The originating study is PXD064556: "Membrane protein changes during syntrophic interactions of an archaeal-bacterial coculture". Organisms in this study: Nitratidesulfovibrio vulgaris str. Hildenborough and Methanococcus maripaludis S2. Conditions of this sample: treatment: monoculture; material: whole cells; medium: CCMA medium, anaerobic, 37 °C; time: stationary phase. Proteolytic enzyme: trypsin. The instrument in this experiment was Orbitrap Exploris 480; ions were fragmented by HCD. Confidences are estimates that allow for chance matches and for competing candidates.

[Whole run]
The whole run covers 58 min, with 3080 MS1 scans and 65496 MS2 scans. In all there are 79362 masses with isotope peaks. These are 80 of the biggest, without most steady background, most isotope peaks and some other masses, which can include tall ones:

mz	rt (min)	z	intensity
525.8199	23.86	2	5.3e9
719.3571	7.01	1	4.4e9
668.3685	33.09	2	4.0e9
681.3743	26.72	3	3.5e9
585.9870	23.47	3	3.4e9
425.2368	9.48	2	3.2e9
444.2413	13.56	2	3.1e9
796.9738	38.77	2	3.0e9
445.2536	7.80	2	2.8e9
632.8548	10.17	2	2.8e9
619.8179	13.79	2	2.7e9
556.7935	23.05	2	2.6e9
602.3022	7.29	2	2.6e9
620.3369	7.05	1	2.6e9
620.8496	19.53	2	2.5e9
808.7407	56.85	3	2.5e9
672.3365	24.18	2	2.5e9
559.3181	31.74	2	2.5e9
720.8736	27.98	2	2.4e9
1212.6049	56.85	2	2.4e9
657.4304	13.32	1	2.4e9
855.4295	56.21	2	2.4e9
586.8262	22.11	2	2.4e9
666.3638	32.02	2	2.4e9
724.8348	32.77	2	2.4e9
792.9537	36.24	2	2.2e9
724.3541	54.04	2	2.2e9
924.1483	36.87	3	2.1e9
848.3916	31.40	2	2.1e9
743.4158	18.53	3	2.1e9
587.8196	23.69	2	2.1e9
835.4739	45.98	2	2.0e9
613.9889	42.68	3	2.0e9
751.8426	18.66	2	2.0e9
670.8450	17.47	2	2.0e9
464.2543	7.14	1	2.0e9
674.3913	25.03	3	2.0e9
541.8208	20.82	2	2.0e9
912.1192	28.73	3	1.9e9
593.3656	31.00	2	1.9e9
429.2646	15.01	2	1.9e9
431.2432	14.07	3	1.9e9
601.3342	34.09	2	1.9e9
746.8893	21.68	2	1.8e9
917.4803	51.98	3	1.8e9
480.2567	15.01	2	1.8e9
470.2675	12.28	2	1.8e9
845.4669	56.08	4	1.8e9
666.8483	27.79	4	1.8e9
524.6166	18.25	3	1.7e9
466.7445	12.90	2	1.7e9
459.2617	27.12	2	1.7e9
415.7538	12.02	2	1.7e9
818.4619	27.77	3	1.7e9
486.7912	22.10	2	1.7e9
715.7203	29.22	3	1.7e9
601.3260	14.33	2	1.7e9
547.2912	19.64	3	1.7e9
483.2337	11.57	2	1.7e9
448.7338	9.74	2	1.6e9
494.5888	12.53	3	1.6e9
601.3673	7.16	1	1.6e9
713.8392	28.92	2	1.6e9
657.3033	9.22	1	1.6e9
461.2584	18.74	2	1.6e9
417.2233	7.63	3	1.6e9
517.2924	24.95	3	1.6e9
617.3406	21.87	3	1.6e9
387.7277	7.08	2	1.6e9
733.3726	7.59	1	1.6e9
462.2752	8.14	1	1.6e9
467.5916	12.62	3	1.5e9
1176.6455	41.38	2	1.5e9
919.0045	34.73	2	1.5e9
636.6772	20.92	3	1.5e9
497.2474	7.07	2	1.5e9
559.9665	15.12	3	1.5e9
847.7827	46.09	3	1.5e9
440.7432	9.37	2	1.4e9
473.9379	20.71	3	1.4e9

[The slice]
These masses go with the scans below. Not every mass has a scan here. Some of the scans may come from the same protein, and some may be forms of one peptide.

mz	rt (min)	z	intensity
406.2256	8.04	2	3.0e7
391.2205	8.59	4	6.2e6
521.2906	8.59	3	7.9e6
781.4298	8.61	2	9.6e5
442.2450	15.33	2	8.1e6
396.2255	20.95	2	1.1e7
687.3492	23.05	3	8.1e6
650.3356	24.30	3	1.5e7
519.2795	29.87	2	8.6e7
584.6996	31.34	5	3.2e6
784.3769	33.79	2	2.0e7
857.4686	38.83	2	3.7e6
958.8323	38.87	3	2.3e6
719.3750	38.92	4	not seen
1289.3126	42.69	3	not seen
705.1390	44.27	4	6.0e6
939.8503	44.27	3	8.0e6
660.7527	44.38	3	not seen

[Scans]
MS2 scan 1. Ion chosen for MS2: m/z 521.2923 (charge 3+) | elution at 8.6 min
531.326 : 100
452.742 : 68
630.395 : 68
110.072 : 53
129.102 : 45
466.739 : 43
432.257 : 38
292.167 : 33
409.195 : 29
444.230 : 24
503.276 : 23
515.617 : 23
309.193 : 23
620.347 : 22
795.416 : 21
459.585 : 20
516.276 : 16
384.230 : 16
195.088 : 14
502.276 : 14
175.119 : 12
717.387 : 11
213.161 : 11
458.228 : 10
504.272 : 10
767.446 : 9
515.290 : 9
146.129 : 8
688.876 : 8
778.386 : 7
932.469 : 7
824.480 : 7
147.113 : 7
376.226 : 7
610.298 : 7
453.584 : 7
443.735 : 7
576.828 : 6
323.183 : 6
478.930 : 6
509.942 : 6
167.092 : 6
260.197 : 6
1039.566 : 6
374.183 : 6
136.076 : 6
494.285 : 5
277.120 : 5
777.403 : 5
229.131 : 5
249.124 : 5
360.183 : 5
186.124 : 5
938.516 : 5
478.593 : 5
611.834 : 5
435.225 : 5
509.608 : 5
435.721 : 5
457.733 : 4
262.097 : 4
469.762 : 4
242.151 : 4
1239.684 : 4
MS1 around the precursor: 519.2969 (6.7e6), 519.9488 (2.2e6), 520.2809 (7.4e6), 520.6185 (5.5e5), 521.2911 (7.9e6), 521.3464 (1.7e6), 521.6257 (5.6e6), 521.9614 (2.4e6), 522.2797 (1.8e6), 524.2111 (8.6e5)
Best candidate: KGHSLTNGHVVSVAR (99%)
Protein: Polymerase/histidinol phosphatase N-terminal domain-containing protein (MMP0129, Q6M0Y9)
Fragment ions: imm H 110.072, internal GH-CO 167.092, y1 175.119, b2 186.124, internal GH 195.088, y2-NH3 229.131, b3 323.183, y7 2+ 384.230, y4 432.257, b9-H2O 2+ 457.733, b9-NH3 2+ 458.228, y13 3+ 459.585, b9 2+ 466.739, y9 2+ 469.762, y14 3+ 478.593, y14 3+ isotope 478.930, precursor-H2O 3+ 515.290, precursor-NH3 3+ 515.617, b10 2+ 516.276, y5 531.326, y11 2+ 576.828, y12-NH3 2+ 611.834, y12 2+ 620.347, y6 630.395, y13 2+ 688.876, y14 2+ 717.387, y7 767.446, b8-H2O 777.403, b8-NH3 778.386, b8 795.416, y8 824.480, b9 932.469, y9 938.516, y10 1039.566, y12 1239.684

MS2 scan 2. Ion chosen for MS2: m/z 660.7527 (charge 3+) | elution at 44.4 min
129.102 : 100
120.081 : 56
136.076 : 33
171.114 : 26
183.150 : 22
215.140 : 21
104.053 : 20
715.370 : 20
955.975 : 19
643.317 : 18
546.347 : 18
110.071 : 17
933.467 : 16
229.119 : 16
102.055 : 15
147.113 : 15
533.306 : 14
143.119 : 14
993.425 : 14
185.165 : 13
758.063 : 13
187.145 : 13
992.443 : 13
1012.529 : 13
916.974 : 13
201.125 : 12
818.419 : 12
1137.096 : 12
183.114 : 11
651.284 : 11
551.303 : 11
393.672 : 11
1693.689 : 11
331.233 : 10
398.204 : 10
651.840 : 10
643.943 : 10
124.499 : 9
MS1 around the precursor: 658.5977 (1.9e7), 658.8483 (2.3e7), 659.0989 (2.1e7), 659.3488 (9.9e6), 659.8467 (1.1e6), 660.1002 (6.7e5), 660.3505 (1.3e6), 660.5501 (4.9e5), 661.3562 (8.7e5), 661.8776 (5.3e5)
Best candidate: no reliable match

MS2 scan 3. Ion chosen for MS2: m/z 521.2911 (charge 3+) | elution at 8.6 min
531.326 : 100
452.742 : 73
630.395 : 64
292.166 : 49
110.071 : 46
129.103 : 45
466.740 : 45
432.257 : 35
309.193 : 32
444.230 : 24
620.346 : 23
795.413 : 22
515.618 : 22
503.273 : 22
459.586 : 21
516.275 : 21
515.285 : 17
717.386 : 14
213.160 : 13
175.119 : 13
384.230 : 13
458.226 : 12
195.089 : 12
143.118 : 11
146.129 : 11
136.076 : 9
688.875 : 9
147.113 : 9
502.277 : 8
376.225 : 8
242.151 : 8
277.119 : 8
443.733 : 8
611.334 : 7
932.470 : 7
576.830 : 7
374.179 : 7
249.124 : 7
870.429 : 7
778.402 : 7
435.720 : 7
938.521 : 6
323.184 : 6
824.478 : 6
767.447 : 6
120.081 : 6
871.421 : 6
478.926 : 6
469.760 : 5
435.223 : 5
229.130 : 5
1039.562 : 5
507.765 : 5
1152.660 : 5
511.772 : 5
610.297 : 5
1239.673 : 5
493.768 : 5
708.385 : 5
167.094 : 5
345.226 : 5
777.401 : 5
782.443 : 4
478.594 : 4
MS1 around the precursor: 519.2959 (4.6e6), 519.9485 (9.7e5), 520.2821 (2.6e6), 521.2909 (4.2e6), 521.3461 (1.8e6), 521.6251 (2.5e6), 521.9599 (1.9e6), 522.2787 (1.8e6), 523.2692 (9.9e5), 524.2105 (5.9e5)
The same precursor as scan 1 and at about the same time. Recurring here: that scan's y10, y11 2+, y12, y12 2+, y13 2+, y13 3+, y14 2+ and y14 3+.
Best candidate: KGHSLTNGHVVSVAR (99%)
Protein: Polymerase/histidinol phosphatase N-terminal domain-containing protein (MMP0129, Q6M0Y9)
Fragment ions: imm H 110.071, internal GH-CO 167.094, y1 175.119, internal GH 195.089, y2-NH3 229.130, b3 323.184, y3 345.226, y7 2+ 384.230, y4 432.257, b9-NH3 2+ 458.226, y13 3+ 459.586, b9 2+ 466.740, y9 2+ 469.760, y14 3+ 478.594, y14 3+ isotope 478.926, b10-NH3 2+ 507.765, y10-NH3 2+ 511.772, precursor-H2O 3+ 515.285, precursor-NH3 3+ 515.618, b10 2+ 516.275, y5 531.326, y11 2+ 576.830, y12-H2O 2+ 611.334, y12 2+ 620.346, y6 630.395, y13 2+ 688.875, y14-H2O 2+ 708.385, y14 2+ 717.386, y7 767.447, b8-H2O 777.401, b8 795.413, y8 824.478, b9 932.470, y9 938.521, y10 1039.562, y11 1152.660, y12 1239.673

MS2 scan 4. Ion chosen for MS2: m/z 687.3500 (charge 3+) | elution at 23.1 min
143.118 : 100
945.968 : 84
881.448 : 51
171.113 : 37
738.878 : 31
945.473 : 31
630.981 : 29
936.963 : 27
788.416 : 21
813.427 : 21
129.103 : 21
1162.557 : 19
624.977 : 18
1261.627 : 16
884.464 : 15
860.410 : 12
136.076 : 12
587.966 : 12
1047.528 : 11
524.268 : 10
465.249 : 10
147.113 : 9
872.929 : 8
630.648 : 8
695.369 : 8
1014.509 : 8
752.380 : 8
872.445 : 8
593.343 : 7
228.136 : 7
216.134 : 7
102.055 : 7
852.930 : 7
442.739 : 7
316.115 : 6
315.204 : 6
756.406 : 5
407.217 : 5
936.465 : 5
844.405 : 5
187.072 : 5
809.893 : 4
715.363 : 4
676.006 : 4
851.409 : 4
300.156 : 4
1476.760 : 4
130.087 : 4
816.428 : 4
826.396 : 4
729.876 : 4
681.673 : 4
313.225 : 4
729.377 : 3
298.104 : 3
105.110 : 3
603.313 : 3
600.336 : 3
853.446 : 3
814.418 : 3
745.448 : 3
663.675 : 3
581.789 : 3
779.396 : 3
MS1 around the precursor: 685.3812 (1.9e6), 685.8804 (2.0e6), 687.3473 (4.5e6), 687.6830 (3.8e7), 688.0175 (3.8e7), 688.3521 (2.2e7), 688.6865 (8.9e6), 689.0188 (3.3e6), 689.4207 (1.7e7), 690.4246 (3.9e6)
Best candidate: AVGITDHADASNYKDLIEK (90%)
Protein: Polymerase/histidinol phosphatase N-terminal domain-containing protein (MMP0129, Q6M0Y9)
Fragment ions: imm E 102.055, y1-H2O 129.103, y1-NH3 130.087, imm Y 136.076, a2 143.118, y1 147.113, b2 171.113, b3 228.136, y17 3+ 630.648, y18 3+ 663.675, precursor-NH3 3+ 681.673, y6 745.448, y13 2+ 752.380, y14 2+ 809.893, y15-H2O 2+ 851.409, y15 2+ 860.410, y17-H2O 2+ 936.465, y17-NH3 2+ 936.963, y17 2+ 945.473

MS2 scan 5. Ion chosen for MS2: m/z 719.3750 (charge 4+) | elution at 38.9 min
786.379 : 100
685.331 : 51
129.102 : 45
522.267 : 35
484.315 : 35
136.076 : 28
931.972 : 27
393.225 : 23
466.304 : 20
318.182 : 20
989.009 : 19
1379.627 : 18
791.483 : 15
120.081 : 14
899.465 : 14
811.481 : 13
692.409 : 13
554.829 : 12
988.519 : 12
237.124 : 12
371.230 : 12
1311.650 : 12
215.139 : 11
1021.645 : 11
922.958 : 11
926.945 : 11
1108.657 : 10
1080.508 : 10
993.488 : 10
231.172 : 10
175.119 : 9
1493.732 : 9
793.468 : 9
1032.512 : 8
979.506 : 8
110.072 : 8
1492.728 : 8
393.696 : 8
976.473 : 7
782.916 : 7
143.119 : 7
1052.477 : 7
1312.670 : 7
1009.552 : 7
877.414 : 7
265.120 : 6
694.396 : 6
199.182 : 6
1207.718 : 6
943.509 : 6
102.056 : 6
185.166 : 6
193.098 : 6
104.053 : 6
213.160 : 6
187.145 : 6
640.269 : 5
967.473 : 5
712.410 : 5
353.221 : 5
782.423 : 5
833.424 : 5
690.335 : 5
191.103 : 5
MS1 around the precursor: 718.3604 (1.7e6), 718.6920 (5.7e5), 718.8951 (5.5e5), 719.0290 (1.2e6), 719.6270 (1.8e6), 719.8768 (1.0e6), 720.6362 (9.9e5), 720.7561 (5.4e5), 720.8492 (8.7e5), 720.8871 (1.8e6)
Best candidate: ELKIPMVINTDTHAPSDLITYEFAR (99%)
Protein: Polymerase/histidinol phosphatase N-terminal domain-containing protein (MMP0129, Q6M0Y9)
Fragment ions: a1 102.056, imm M 104.053, imm H 110.072, imm F 120.081, imm Y 136.076, y1 175.119, internal VI-CO 185.166, internal VI 213.160, a2 215.139, internal TY-CO 237.124, internal TY 265.120, b3-H2O 353.221, b3 371.230, y3 393.225, y6 2+ 393.696, b4-H2O 466.304, b4 484.315, y4 522.267, y5 685.331, b6-H2O 694.396, b6 712.410, b14 2+ 782.423, y6 786.379, b7-H2O 793.468, b7 811.481, y7 899.465, b17-H2O 2+ 922.958, b17 2+ 931.972, b18-H2O 2+ 979.506, b18 2+ 988.519, y18 2+ 1032.512, y11 1311.650

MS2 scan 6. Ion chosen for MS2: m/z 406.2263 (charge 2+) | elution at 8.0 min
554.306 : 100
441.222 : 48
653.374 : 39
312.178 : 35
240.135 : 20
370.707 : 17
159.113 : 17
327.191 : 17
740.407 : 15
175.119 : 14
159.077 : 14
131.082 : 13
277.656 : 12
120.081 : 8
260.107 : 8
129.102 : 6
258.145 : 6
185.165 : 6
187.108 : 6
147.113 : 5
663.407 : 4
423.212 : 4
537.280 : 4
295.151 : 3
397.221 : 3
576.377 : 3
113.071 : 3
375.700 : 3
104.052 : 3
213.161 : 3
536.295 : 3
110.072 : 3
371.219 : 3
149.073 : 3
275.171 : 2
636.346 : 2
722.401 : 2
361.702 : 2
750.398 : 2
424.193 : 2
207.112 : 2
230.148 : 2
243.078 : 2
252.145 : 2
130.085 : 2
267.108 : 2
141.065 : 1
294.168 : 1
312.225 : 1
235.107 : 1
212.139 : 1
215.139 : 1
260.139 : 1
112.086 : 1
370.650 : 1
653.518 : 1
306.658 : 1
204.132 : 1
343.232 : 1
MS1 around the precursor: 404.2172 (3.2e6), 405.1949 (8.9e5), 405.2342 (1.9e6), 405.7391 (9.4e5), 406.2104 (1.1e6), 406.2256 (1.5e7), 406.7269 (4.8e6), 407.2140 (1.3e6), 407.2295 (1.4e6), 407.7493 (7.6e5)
Best candidate: ASVLEHR (99%)
Protein: Polymerase/histidinol phosphatase N-terminal domain-containing protein (MMP0129, Q6M0Y9)
Fragment ions: imm H 110.072, imm R-NH3 112.086, a2 131.082, b2-H2O 141.065, b2 159.077, internal SV-CO 159.113, y1 175.119, internal VL-CO 185.165, internal SV 187.108, internal VL 213.161, a3 230.148, b3-H2O 240.135, b3 258.145, internal EH 267.108, y4 2+ 277.656, y2-H2O 294.168, y2-NH3 295.151, y2 312.178, y5 2+ 327.191, y6-H2O 2+ 361.702, y6 2+ 370.707, precursor-H2O 2+ 397.221, y3-H2O 423.212, y3-NH3 424.193, y3 441.222, y4-H2O 536.295, y4-NH3 537.280, y4 554.306, y5-NH3 636.346, y5 653.374, y6-H2O 722.401, y6 740.407

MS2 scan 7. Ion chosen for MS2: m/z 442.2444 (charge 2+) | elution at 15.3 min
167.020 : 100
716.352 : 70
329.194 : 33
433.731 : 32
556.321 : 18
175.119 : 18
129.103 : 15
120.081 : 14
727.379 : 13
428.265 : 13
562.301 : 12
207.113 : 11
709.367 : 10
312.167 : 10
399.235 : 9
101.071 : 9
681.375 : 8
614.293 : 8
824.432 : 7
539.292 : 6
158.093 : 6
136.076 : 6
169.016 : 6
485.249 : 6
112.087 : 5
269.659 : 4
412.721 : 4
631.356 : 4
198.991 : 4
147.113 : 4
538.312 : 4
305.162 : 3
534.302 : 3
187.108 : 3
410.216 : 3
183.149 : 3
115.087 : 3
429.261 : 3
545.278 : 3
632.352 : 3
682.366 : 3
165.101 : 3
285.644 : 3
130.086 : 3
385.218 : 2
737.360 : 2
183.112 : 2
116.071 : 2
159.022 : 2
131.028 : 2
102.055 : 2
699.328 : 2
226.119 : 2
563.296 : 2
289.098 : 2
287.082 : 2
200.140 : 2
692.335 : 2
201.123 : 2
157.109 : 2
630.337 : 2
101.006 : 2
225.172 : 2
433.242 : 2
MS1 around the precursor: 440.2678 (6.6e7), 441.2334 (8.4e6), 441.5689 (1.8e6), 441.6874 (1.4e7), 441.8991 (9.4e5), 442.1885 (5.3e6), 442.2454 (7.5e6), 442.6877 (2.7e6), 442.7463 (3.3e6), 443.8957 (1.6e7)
Best candidate: none found

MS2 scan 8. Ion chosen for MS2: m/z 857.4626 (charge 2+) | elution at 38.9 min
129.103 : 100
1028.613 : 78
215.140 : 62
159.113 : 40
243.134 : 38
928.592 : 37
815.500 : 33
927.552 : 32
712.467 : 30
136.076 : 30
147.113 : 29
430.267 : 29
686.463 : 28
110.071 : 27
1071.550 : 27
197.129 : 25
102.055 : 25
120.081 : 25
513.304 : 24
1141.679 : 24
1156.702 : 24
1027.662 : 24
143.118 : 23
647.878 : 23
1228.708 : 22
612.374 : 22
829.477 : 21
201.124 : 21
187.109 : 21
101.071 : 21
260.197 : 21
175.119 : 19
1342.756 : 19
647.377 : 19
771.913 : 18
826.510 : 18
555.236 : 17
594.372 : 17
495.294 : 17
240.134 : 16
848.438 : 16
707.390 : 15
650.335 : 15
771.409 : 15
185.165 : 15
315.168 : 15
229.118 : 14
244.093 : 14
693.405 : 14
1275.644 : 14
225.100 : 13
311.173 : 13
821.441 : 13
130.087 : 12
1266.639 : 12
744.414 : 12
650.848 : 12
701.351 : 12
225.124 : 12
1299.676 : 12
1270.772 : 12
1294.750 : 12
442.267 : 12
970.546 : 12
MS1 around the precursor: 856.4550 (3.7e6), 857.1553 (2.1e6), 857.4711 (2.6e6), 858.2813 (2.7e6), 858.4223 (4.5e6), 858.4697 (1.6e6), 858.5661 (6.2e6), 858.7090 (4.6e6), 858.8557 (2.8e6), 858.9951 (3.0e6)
Best candidate: ELENSLTTNPLEILK (90%)
Protein: Polymerase/histidinol phosphatase N-terminal domain-containing protein (MMP0129, Q6M0Y9)
Fragment ions: a1 102.055, y1-H2O 129.103, y1-NH3 130.087, y1 147.113, a2 215.140, b2-H2O 225.124, b2 243.134, y2 260.197, b5-H2O 555.236, y6 712.467, y7 826.510, y8 927.552, y9 1028.613, y10 1141.679, y11 1228.708, y12 1342.756
Likely co-fragmented peptide: SVQKEEKDLLELEVIEGLQKLK [z=3] - b2 187.109, b3 315.168, b6 701.351, y7 815.500, y10 1156.702, b11 1299.676

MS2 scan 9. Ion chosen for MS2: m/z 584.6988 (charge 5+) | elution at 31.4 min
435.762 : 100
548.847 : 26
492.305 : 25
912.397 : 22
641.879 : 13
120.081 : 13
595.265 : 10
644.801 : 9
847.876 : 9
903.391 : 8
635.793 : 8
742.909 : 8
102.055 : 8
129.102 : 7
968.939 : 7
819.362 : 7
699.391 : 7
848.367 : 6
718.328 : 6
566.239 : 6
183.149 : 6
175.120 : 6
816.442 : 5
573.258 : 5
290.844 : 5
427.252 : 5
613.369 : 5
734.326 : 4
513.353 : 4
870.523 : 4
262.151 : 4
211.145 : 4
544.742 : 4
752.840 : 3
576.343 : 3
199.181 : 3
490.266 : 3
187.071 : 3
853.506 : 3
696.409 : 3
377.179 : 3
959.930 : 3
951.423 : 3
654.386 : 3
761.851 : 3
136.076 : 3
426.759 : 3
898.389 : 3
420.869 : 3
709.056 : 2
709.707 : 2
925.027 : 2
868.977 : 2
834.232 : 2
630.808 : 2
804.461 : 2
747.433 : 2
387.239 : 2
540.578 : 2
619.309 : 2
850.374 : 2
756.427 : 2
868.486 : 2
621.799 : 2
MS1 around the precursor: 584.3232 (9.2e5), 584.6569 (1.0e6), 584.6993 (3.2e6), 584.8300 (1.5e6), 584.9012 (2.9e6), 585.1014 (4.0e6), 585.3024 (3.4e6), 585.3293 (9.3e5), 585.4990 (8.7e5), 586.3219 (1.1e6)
Best candidate: MRYDFHTHTVFSDGELIPSELIRR (99%)
Protein: Polymerase/histidinol phosphatase N-terminal domain-containing protein (MMP0129, Q6M0Y9)
Fragment ions: imm E 102.055, imm F 120.081, imm Y 136.076, y1 175.120, internal IP-CO 183.149, internal GE 187.071, internal IP 211.145, y7 3+ 290.844, y6 2+ 387.239, y7-H2O 2+ 426.759, y7-NH3 2+ 427.252, y7 2+ 435.762, y8 2+ 492.305, b8 2+ 544.742, y9 2+ 548.847, b4 566.239, b9 2+ 595.265, y10 2+ 613.369, b10-H2O 2+ 635.793, y11 2+ 641.879, b10 2+ 644.801, internal PSELIR 696.409, y12 2+ 699.391, b11 2+ 718.328, y13 2+ 742.909, b12-H2O 2+ 752.840, b12 2+ 761.851, y14 2+ 816.442, b13 2+ 819.362, b14 2+ 847.876, b6 850.374, y7 870.523, b15-H2O 2+ 903.391, b15 2+ 912.397, b7 951.423, b16-H2O 2+ 959.930, b16 2+ 968.939

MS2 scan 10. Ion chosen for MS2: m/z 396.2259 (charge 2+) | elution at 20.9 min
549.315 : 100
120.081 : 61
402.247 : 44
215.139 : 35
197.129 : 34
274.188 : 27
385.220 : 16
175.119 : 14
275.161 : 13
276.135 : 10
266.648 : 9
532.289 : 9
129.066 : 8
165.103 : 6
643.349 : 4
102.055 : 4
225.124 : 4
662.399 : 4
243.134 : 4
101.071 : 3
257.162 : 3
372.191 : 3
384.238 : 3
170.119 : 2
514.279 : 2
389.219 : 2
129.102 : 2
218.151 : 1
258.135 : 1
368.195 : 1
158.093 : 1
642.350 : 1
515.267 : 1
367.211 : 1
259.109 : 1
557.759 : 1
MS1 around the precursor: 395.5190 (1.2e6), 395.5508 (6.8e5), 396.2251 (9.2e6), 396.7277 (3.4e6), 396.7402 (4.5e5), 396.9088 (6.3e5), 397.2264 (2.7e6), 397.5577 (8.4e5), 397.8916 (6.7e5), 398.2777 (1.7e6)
Best candidate: unknown

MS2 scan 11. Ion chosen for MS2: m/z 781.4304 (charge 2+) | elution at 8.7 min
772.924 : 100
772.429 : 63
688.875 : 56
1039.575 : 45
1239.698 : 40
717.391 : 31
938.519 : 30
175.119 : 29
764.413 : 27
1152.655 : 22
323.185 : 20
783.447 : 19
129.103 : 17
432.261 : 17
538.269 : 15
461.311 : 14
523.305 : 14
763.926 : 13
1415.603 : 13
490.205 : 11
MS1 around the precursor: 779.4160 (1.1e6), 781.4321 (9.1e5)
The same neutral mass as scan 3, at another charge and at about the same time. Recurring here: scan 3's y1, y4, y9, y10, y11, y12, y13 2+ and y14 2+.
Best candidate: KGHSLTNGHVVSVAR (99%)
Protein: Polymerase/histidinol phosphatase N-terminal domain-containing protein (MMP0129, Q6M0Y9)
Fragment ions: y1 175.119, b3 323.185, y4 432.261, b5 523.305, y13 2+ 688.875, y14 2+ 717.391, precursor-H2O 2+ 772.429, precursor-NH3 2+ 772.924, y9 938.519, y10 1039.575, y11 1152.655, y12 1239.698

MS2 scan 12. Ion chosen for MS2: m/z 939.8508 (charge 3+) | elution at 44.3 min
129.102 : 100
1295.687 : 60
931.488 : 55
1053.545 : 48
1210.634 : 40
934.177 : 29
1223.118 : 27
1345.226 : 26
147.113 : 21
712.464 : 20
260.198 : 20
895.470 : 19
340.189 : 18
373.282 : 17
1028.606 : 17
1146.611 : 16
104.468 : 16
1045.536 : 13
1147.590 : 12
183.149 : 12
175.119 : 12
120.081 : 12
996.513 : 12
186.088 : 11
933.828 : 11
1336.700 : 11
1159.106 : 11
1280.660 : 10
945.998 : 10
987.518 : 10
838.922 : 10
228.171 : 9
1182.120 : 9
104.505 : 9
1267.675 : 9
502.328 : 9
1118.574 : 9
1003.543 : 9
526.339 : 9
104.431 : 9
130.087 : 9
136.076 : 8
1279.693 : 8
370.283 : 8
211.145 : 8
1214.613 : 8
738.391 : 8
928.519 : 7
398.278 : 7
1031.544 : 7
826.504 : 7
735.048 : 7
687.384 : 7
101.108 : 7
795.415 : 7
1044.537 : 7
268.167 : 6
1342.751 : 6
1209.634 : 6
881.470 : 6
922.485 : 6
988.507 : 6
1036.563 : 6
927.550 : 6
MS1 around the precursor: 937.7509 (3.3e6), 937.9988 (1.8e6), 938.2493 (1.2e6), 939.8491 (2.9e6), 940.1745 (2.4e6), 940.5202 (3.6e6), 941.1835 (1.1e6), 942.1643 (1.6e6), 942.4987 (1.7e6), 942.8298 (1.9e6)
Against scan 8, this peptide measures about 1103.62 Da heavier. The peaks in common include scan 8's y1, y2, y6, y7, y8, y9 and y12.
Best candidate: KVGLGAGMSFRELENSLTTNPLEILK (99%)
Protein: Polymerase/histidinol phosphatase N-terminal domain-containing protein (MMP0129, Q6M0Y9)
Fragment ions: a1 101.108, imm F 120.081, y1-H2O 129.102, y1-NH3 130.087, y1 147.113, internal GAG 186.088, b2-NH3 211.145, b2 228.171, y2 260.198, b3-NH3 268.167, internal PLE 340.189, a4 370.283, y3 373.282, b4 398.278, y4 502.328, b6 526.339, y6 712.464, b14 2+ 738.391, b15 2+ 795.415, y7 826.504, b16 2+ 838.922, b17 2+ 895.470, y8 927.550, b10-NH3 931.488, precursor-H2O 3+ 933.828, precursor-NH3 3+ 934.177, b18 2+ 945.998, b19-H2O 2+ 987.518, b19 2+ 996.513, y9 1028.606, b20-H2O 2+ 1044.537, b20 2+ 1053.545, y20 2+ 1146.611, y21 2+ 1182.120, y22 2+ 1210.634, b23-NH3 2+ 1214.613, b23 2+ 1223.118, b24 2+ 1279.693, y24 2+ 1295.687, y25-NH3 2+ 1336.700, y12 1342.751, y25 2+ 1345.226

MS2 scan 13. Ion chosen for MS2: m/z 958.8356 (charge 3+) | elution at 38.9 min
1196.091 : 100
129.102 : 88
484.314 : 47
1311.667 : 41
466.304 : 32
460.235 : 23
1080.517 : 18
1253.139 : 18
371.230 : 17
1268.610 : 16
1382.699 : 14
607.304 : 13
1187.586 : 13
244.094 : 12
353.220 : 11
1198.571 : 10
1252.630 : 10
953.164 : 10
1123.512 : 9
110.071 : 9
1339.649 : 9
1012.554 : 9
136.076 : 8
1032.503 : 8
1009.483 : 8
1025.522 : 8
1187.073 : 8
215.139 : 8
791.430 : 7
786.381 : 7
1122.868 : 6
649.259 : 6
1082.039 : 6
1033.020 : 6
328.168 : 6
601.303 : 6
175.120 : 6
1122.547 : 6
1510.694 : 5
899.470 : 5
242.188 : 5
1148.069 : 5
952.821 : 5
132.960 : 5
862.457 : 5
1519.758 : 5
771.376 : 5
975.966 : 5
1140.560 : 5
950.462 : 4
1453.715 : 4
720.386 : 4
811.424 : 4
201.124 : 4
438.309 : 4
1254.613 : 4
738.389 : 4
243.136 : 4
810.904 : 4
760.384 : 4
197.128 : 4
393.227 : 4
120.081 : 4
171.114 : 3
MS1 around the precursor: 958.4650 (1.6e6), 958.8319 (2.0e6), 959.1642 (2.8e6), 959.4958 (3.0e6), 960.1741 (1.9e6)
Same neutral mass as scan 5, in a different charge state and at about the same time. Shared peaks include scan 5's b3, b4, y1, y3, y6, y7, y11 and y18 2+.
Best candidate: ELKIPMVINTDTHAPSDLITYEFAR (99%)
Protein: Polymerase/histidinol phosphatase N-terminal domain-containing protein (MMP0129, Q6M0Y9)
Fragment ions: imm H 110.071, imm F 120.081, imm Y 136.076, y1 175.120, a2 215.139, internal LK 242.188, b2 243.136, internal PMV 328.168, b3-H2O 353.220, b3 371.230, y3 393.227, b4-H2O 466.304, b4 484.314, b13-NH3 2+ 738.389, y13 2+ 760.384, y6 786.381, y14 2+ 810.904, y7 899.470, precursor-H2O 3+ 952.821, precursor-NH3 3+ 953.164, y17 2+ 975.966, y8 1012.554, y18 2+ 1032.503, y19 2+ 1082.039, y21-H2O 2+ 1187.073, y21-NH3 2+ 1187.586, y21 2+ 1196.091, y22 2+ 1252.630, y22 2+ isotope 1253.139, y11 1311.667, y12 1382.699, y13 1519.758

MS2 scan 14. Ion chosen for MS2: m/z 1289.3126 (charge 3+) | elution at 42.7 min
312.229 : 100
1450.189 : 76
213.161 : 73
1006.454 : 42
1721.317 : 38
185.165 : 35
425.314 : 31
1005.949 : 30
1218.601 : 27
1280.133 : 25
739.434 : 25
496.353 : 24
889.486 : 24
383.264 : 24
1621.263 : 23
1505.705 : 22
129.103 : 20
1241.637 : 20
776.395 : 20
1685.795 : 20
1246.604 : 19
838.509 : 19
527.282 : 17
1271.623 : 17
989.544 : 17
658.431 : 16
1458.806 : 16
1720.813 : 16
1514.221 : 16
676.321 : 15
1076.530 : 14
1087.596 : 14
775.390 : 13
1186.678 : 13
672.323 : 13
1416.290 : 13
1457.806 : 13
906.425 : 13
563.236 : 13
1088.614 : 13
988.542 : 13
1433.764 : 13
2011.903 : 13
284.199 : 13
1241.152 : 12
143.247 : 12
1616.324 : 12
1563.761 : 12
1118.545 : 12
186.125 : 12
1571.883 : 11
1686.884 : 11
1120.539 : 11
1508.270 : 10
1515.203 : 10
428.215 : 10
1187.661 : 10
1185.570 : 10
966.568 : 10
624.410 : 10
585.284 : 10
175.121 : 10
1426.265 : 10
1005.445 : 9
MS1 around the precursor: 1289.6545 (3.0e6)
Best candidate: unassigned
Seems to contain ions of: GMDKMLVDDLGDVVVTNDGVTILR [z=2] - y1 175.121, b5 563.236, b6 676.321, b7 775.390, y9 988.542, b9 1005.445, y11 1186.678

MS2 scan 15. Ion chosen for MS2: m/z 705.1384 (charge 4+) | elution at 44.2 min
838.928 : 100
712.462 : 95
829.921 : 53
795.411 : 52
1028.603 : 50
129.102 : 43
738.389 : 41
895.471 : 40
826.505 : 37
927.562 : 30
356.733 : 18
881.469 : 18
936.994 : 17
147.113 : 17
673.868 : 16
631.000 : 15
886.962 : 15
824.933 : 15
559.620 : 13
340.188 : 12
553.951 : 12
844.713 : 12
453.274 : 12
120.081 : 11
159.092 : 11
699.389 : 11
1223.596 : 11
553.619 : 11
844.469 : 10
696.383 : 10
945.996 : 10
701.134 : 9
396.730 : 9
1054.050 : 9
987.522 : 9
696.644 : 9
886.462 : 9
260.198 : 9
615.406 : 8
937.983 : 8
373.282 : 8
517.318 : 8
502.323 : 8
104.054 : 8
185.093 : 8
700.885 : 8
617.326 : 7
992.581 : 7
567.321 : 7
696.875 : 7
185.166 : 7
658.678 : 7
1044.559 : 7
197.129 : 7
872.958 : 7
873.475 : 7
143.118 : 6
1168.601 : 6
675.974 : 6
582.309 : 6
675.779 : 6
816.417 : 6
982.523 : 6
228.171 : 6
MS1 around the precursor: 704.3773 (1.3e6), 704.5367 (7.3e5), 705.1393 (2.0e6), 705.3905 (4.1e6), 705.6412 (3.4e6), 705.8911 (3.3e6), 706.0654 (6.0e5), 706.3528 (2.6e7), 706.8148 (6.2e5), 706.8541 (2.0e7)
Same neutral mass as scan 12, in a different charge state and at about the same time. Shared peaks include that scan's y1, y2, y3, y4, y6, y7, y8 and y9.
Best candidate: KVGLGAGMSFRELENSLTTNPLEILK (99%)
Protein: Polymerase/histidinol phosphatase N-terminal domain-containing protein (MMP0129, Q6M0Y9)
Fragment ions: imm M 104.054, imm F 120.081, y1-H2O 129.102, y1 147.113, b2 228.171, y2 260.198, internal PLE 340.188, y6 2+ 356.733, y3 373.282, internal PLEI 453.274, y4 502.323, b16 3+ 559.620, y5 615.406, b12 2+ 617.326, b18 3+ 631.000, b13 2+ 673.868, b8-H2O 696.383, precursor-NH3 4+ 700.885, precursor-NH3 4+ isotope 701.134, y6 712.462, b14 2+ 738.389, b15 2+ 795.411, y7 826.505, b16-H2O 2+ 829.921, b16 2+ 838.928, b17-H2O 2+ 886.462, b17-NH3 2+ 886.962, b17 2+ 895.471, y8 927.562, b18-H2O 2+ 936.994, b18 2+ 945.996, y9 1028.603

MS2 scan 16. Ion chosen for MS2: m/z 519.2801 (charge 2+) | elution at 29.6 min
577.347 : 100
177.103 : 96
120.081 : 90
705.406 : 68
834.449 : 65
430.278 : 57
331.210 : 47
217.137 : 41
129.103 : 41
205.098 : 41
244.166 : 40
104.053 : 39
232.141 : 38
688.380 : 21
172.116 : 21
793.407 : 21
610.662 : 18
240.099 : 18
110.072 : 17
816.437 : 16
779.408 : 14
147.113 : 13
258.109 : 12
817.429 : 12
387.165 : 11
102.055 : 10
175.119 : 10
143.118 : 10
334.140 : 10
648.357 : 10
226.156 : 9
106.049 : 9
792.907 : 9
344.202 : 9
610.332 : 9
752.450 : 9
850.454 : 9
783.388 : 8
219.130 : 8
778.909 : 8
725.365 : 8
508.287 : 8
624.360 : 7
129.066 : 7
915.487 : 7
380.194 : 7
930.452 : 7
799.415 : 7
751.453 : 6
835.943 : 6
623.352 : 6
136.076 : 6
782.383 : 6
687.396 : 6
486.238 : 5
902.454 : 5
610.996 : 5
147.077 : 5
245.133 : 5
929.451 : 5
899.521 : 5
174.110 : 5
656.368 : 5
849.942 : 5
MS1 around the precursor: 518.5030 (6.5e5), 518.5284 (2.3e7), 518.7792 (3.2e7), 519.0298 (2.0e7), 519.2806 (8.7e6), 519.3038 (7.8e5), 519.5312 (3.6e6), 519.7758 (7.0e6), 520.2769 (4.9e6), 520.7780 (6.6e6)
Best candidate: none found

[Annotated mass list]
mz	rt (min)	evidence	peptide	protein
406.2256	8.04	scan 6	ASVLEHR	Polymerase/histidinol phosphatase N-terminal domain-containing protein (Q6M0Y9)
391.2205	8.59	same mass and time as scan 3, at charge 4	KGHSLTNGHVVSVAR	Polymerase/histidinol phosphatase N-terminal domain-containing protein (Q6M0Y9)
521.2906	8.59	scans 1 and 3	KGHSLTNGHVVSVAR	Polymerase/histidinol phosphatase N-terminal domain-containing protein (Q6M0Y9)
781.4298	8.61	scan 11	KGHSLTNGHVVSVAR	Polymerase/histidinol phosphatase N-terminal domain-containing protein (Q6M0Y9)
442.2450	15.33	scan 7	unknown	-
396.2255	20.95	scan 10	unknown	-
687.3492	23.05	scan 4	AVGITDHADASNYKDLIEK	Polymerase/histidinol phosphatase N-terminal domain-containing protein (Q6M0Y9)
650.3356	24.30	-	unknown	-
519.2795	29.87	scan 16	unknown	-
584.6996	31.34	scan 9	MRYDFHTHTVFSDGELIPSELIRR	Polymerase/histidinol phosphatase N-terminal domain-containing protein (Q6M0Y9)
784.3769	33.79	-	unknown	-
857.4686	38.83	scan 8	ELENSLTTNPLEILK	Polymerase/histidinol phosphatase N-terminal domain-containing protein (Q6M0Y9)
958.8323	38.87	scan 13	ELKIPMVINTDTHAPSDLITYEFAR	Polymerase/histidinol phosphatase N-terminal domain-containing protein (Q6M0Y9)
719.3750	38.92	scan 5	ELKIPMVINTDTHAPSDLITYEFAR	Polymerase/histidinol phosphatase N-terminal domain-containing protein (Q6M0Y9)
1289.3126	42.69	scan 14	unknown	-
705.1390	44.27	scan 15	KVGLGAGMSFRELENSLTTNPLEILK	Polymerase/histidinol phosphatase N-terminal domain-containing protein (Q6M0Y9)
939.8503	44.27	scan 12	KVGLGAGMSFRELENSLTTNPLEILK	Polymerase/histidinol phosphatase N-terminal domain-containing protein (Q6M0Y9)
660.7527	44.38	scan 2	unknown	-

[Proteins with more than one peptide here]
- Scans 1, 3, 4, 5, 6, 8, 9, 11, 12, 13 and 15: 7 peptides of Polymerase/histidinol phosphatase N-terminal domain-containing protein (MMP0129, Q6M0Y9). These scans cover residues 1-50 and 151-216 of its 218 residues.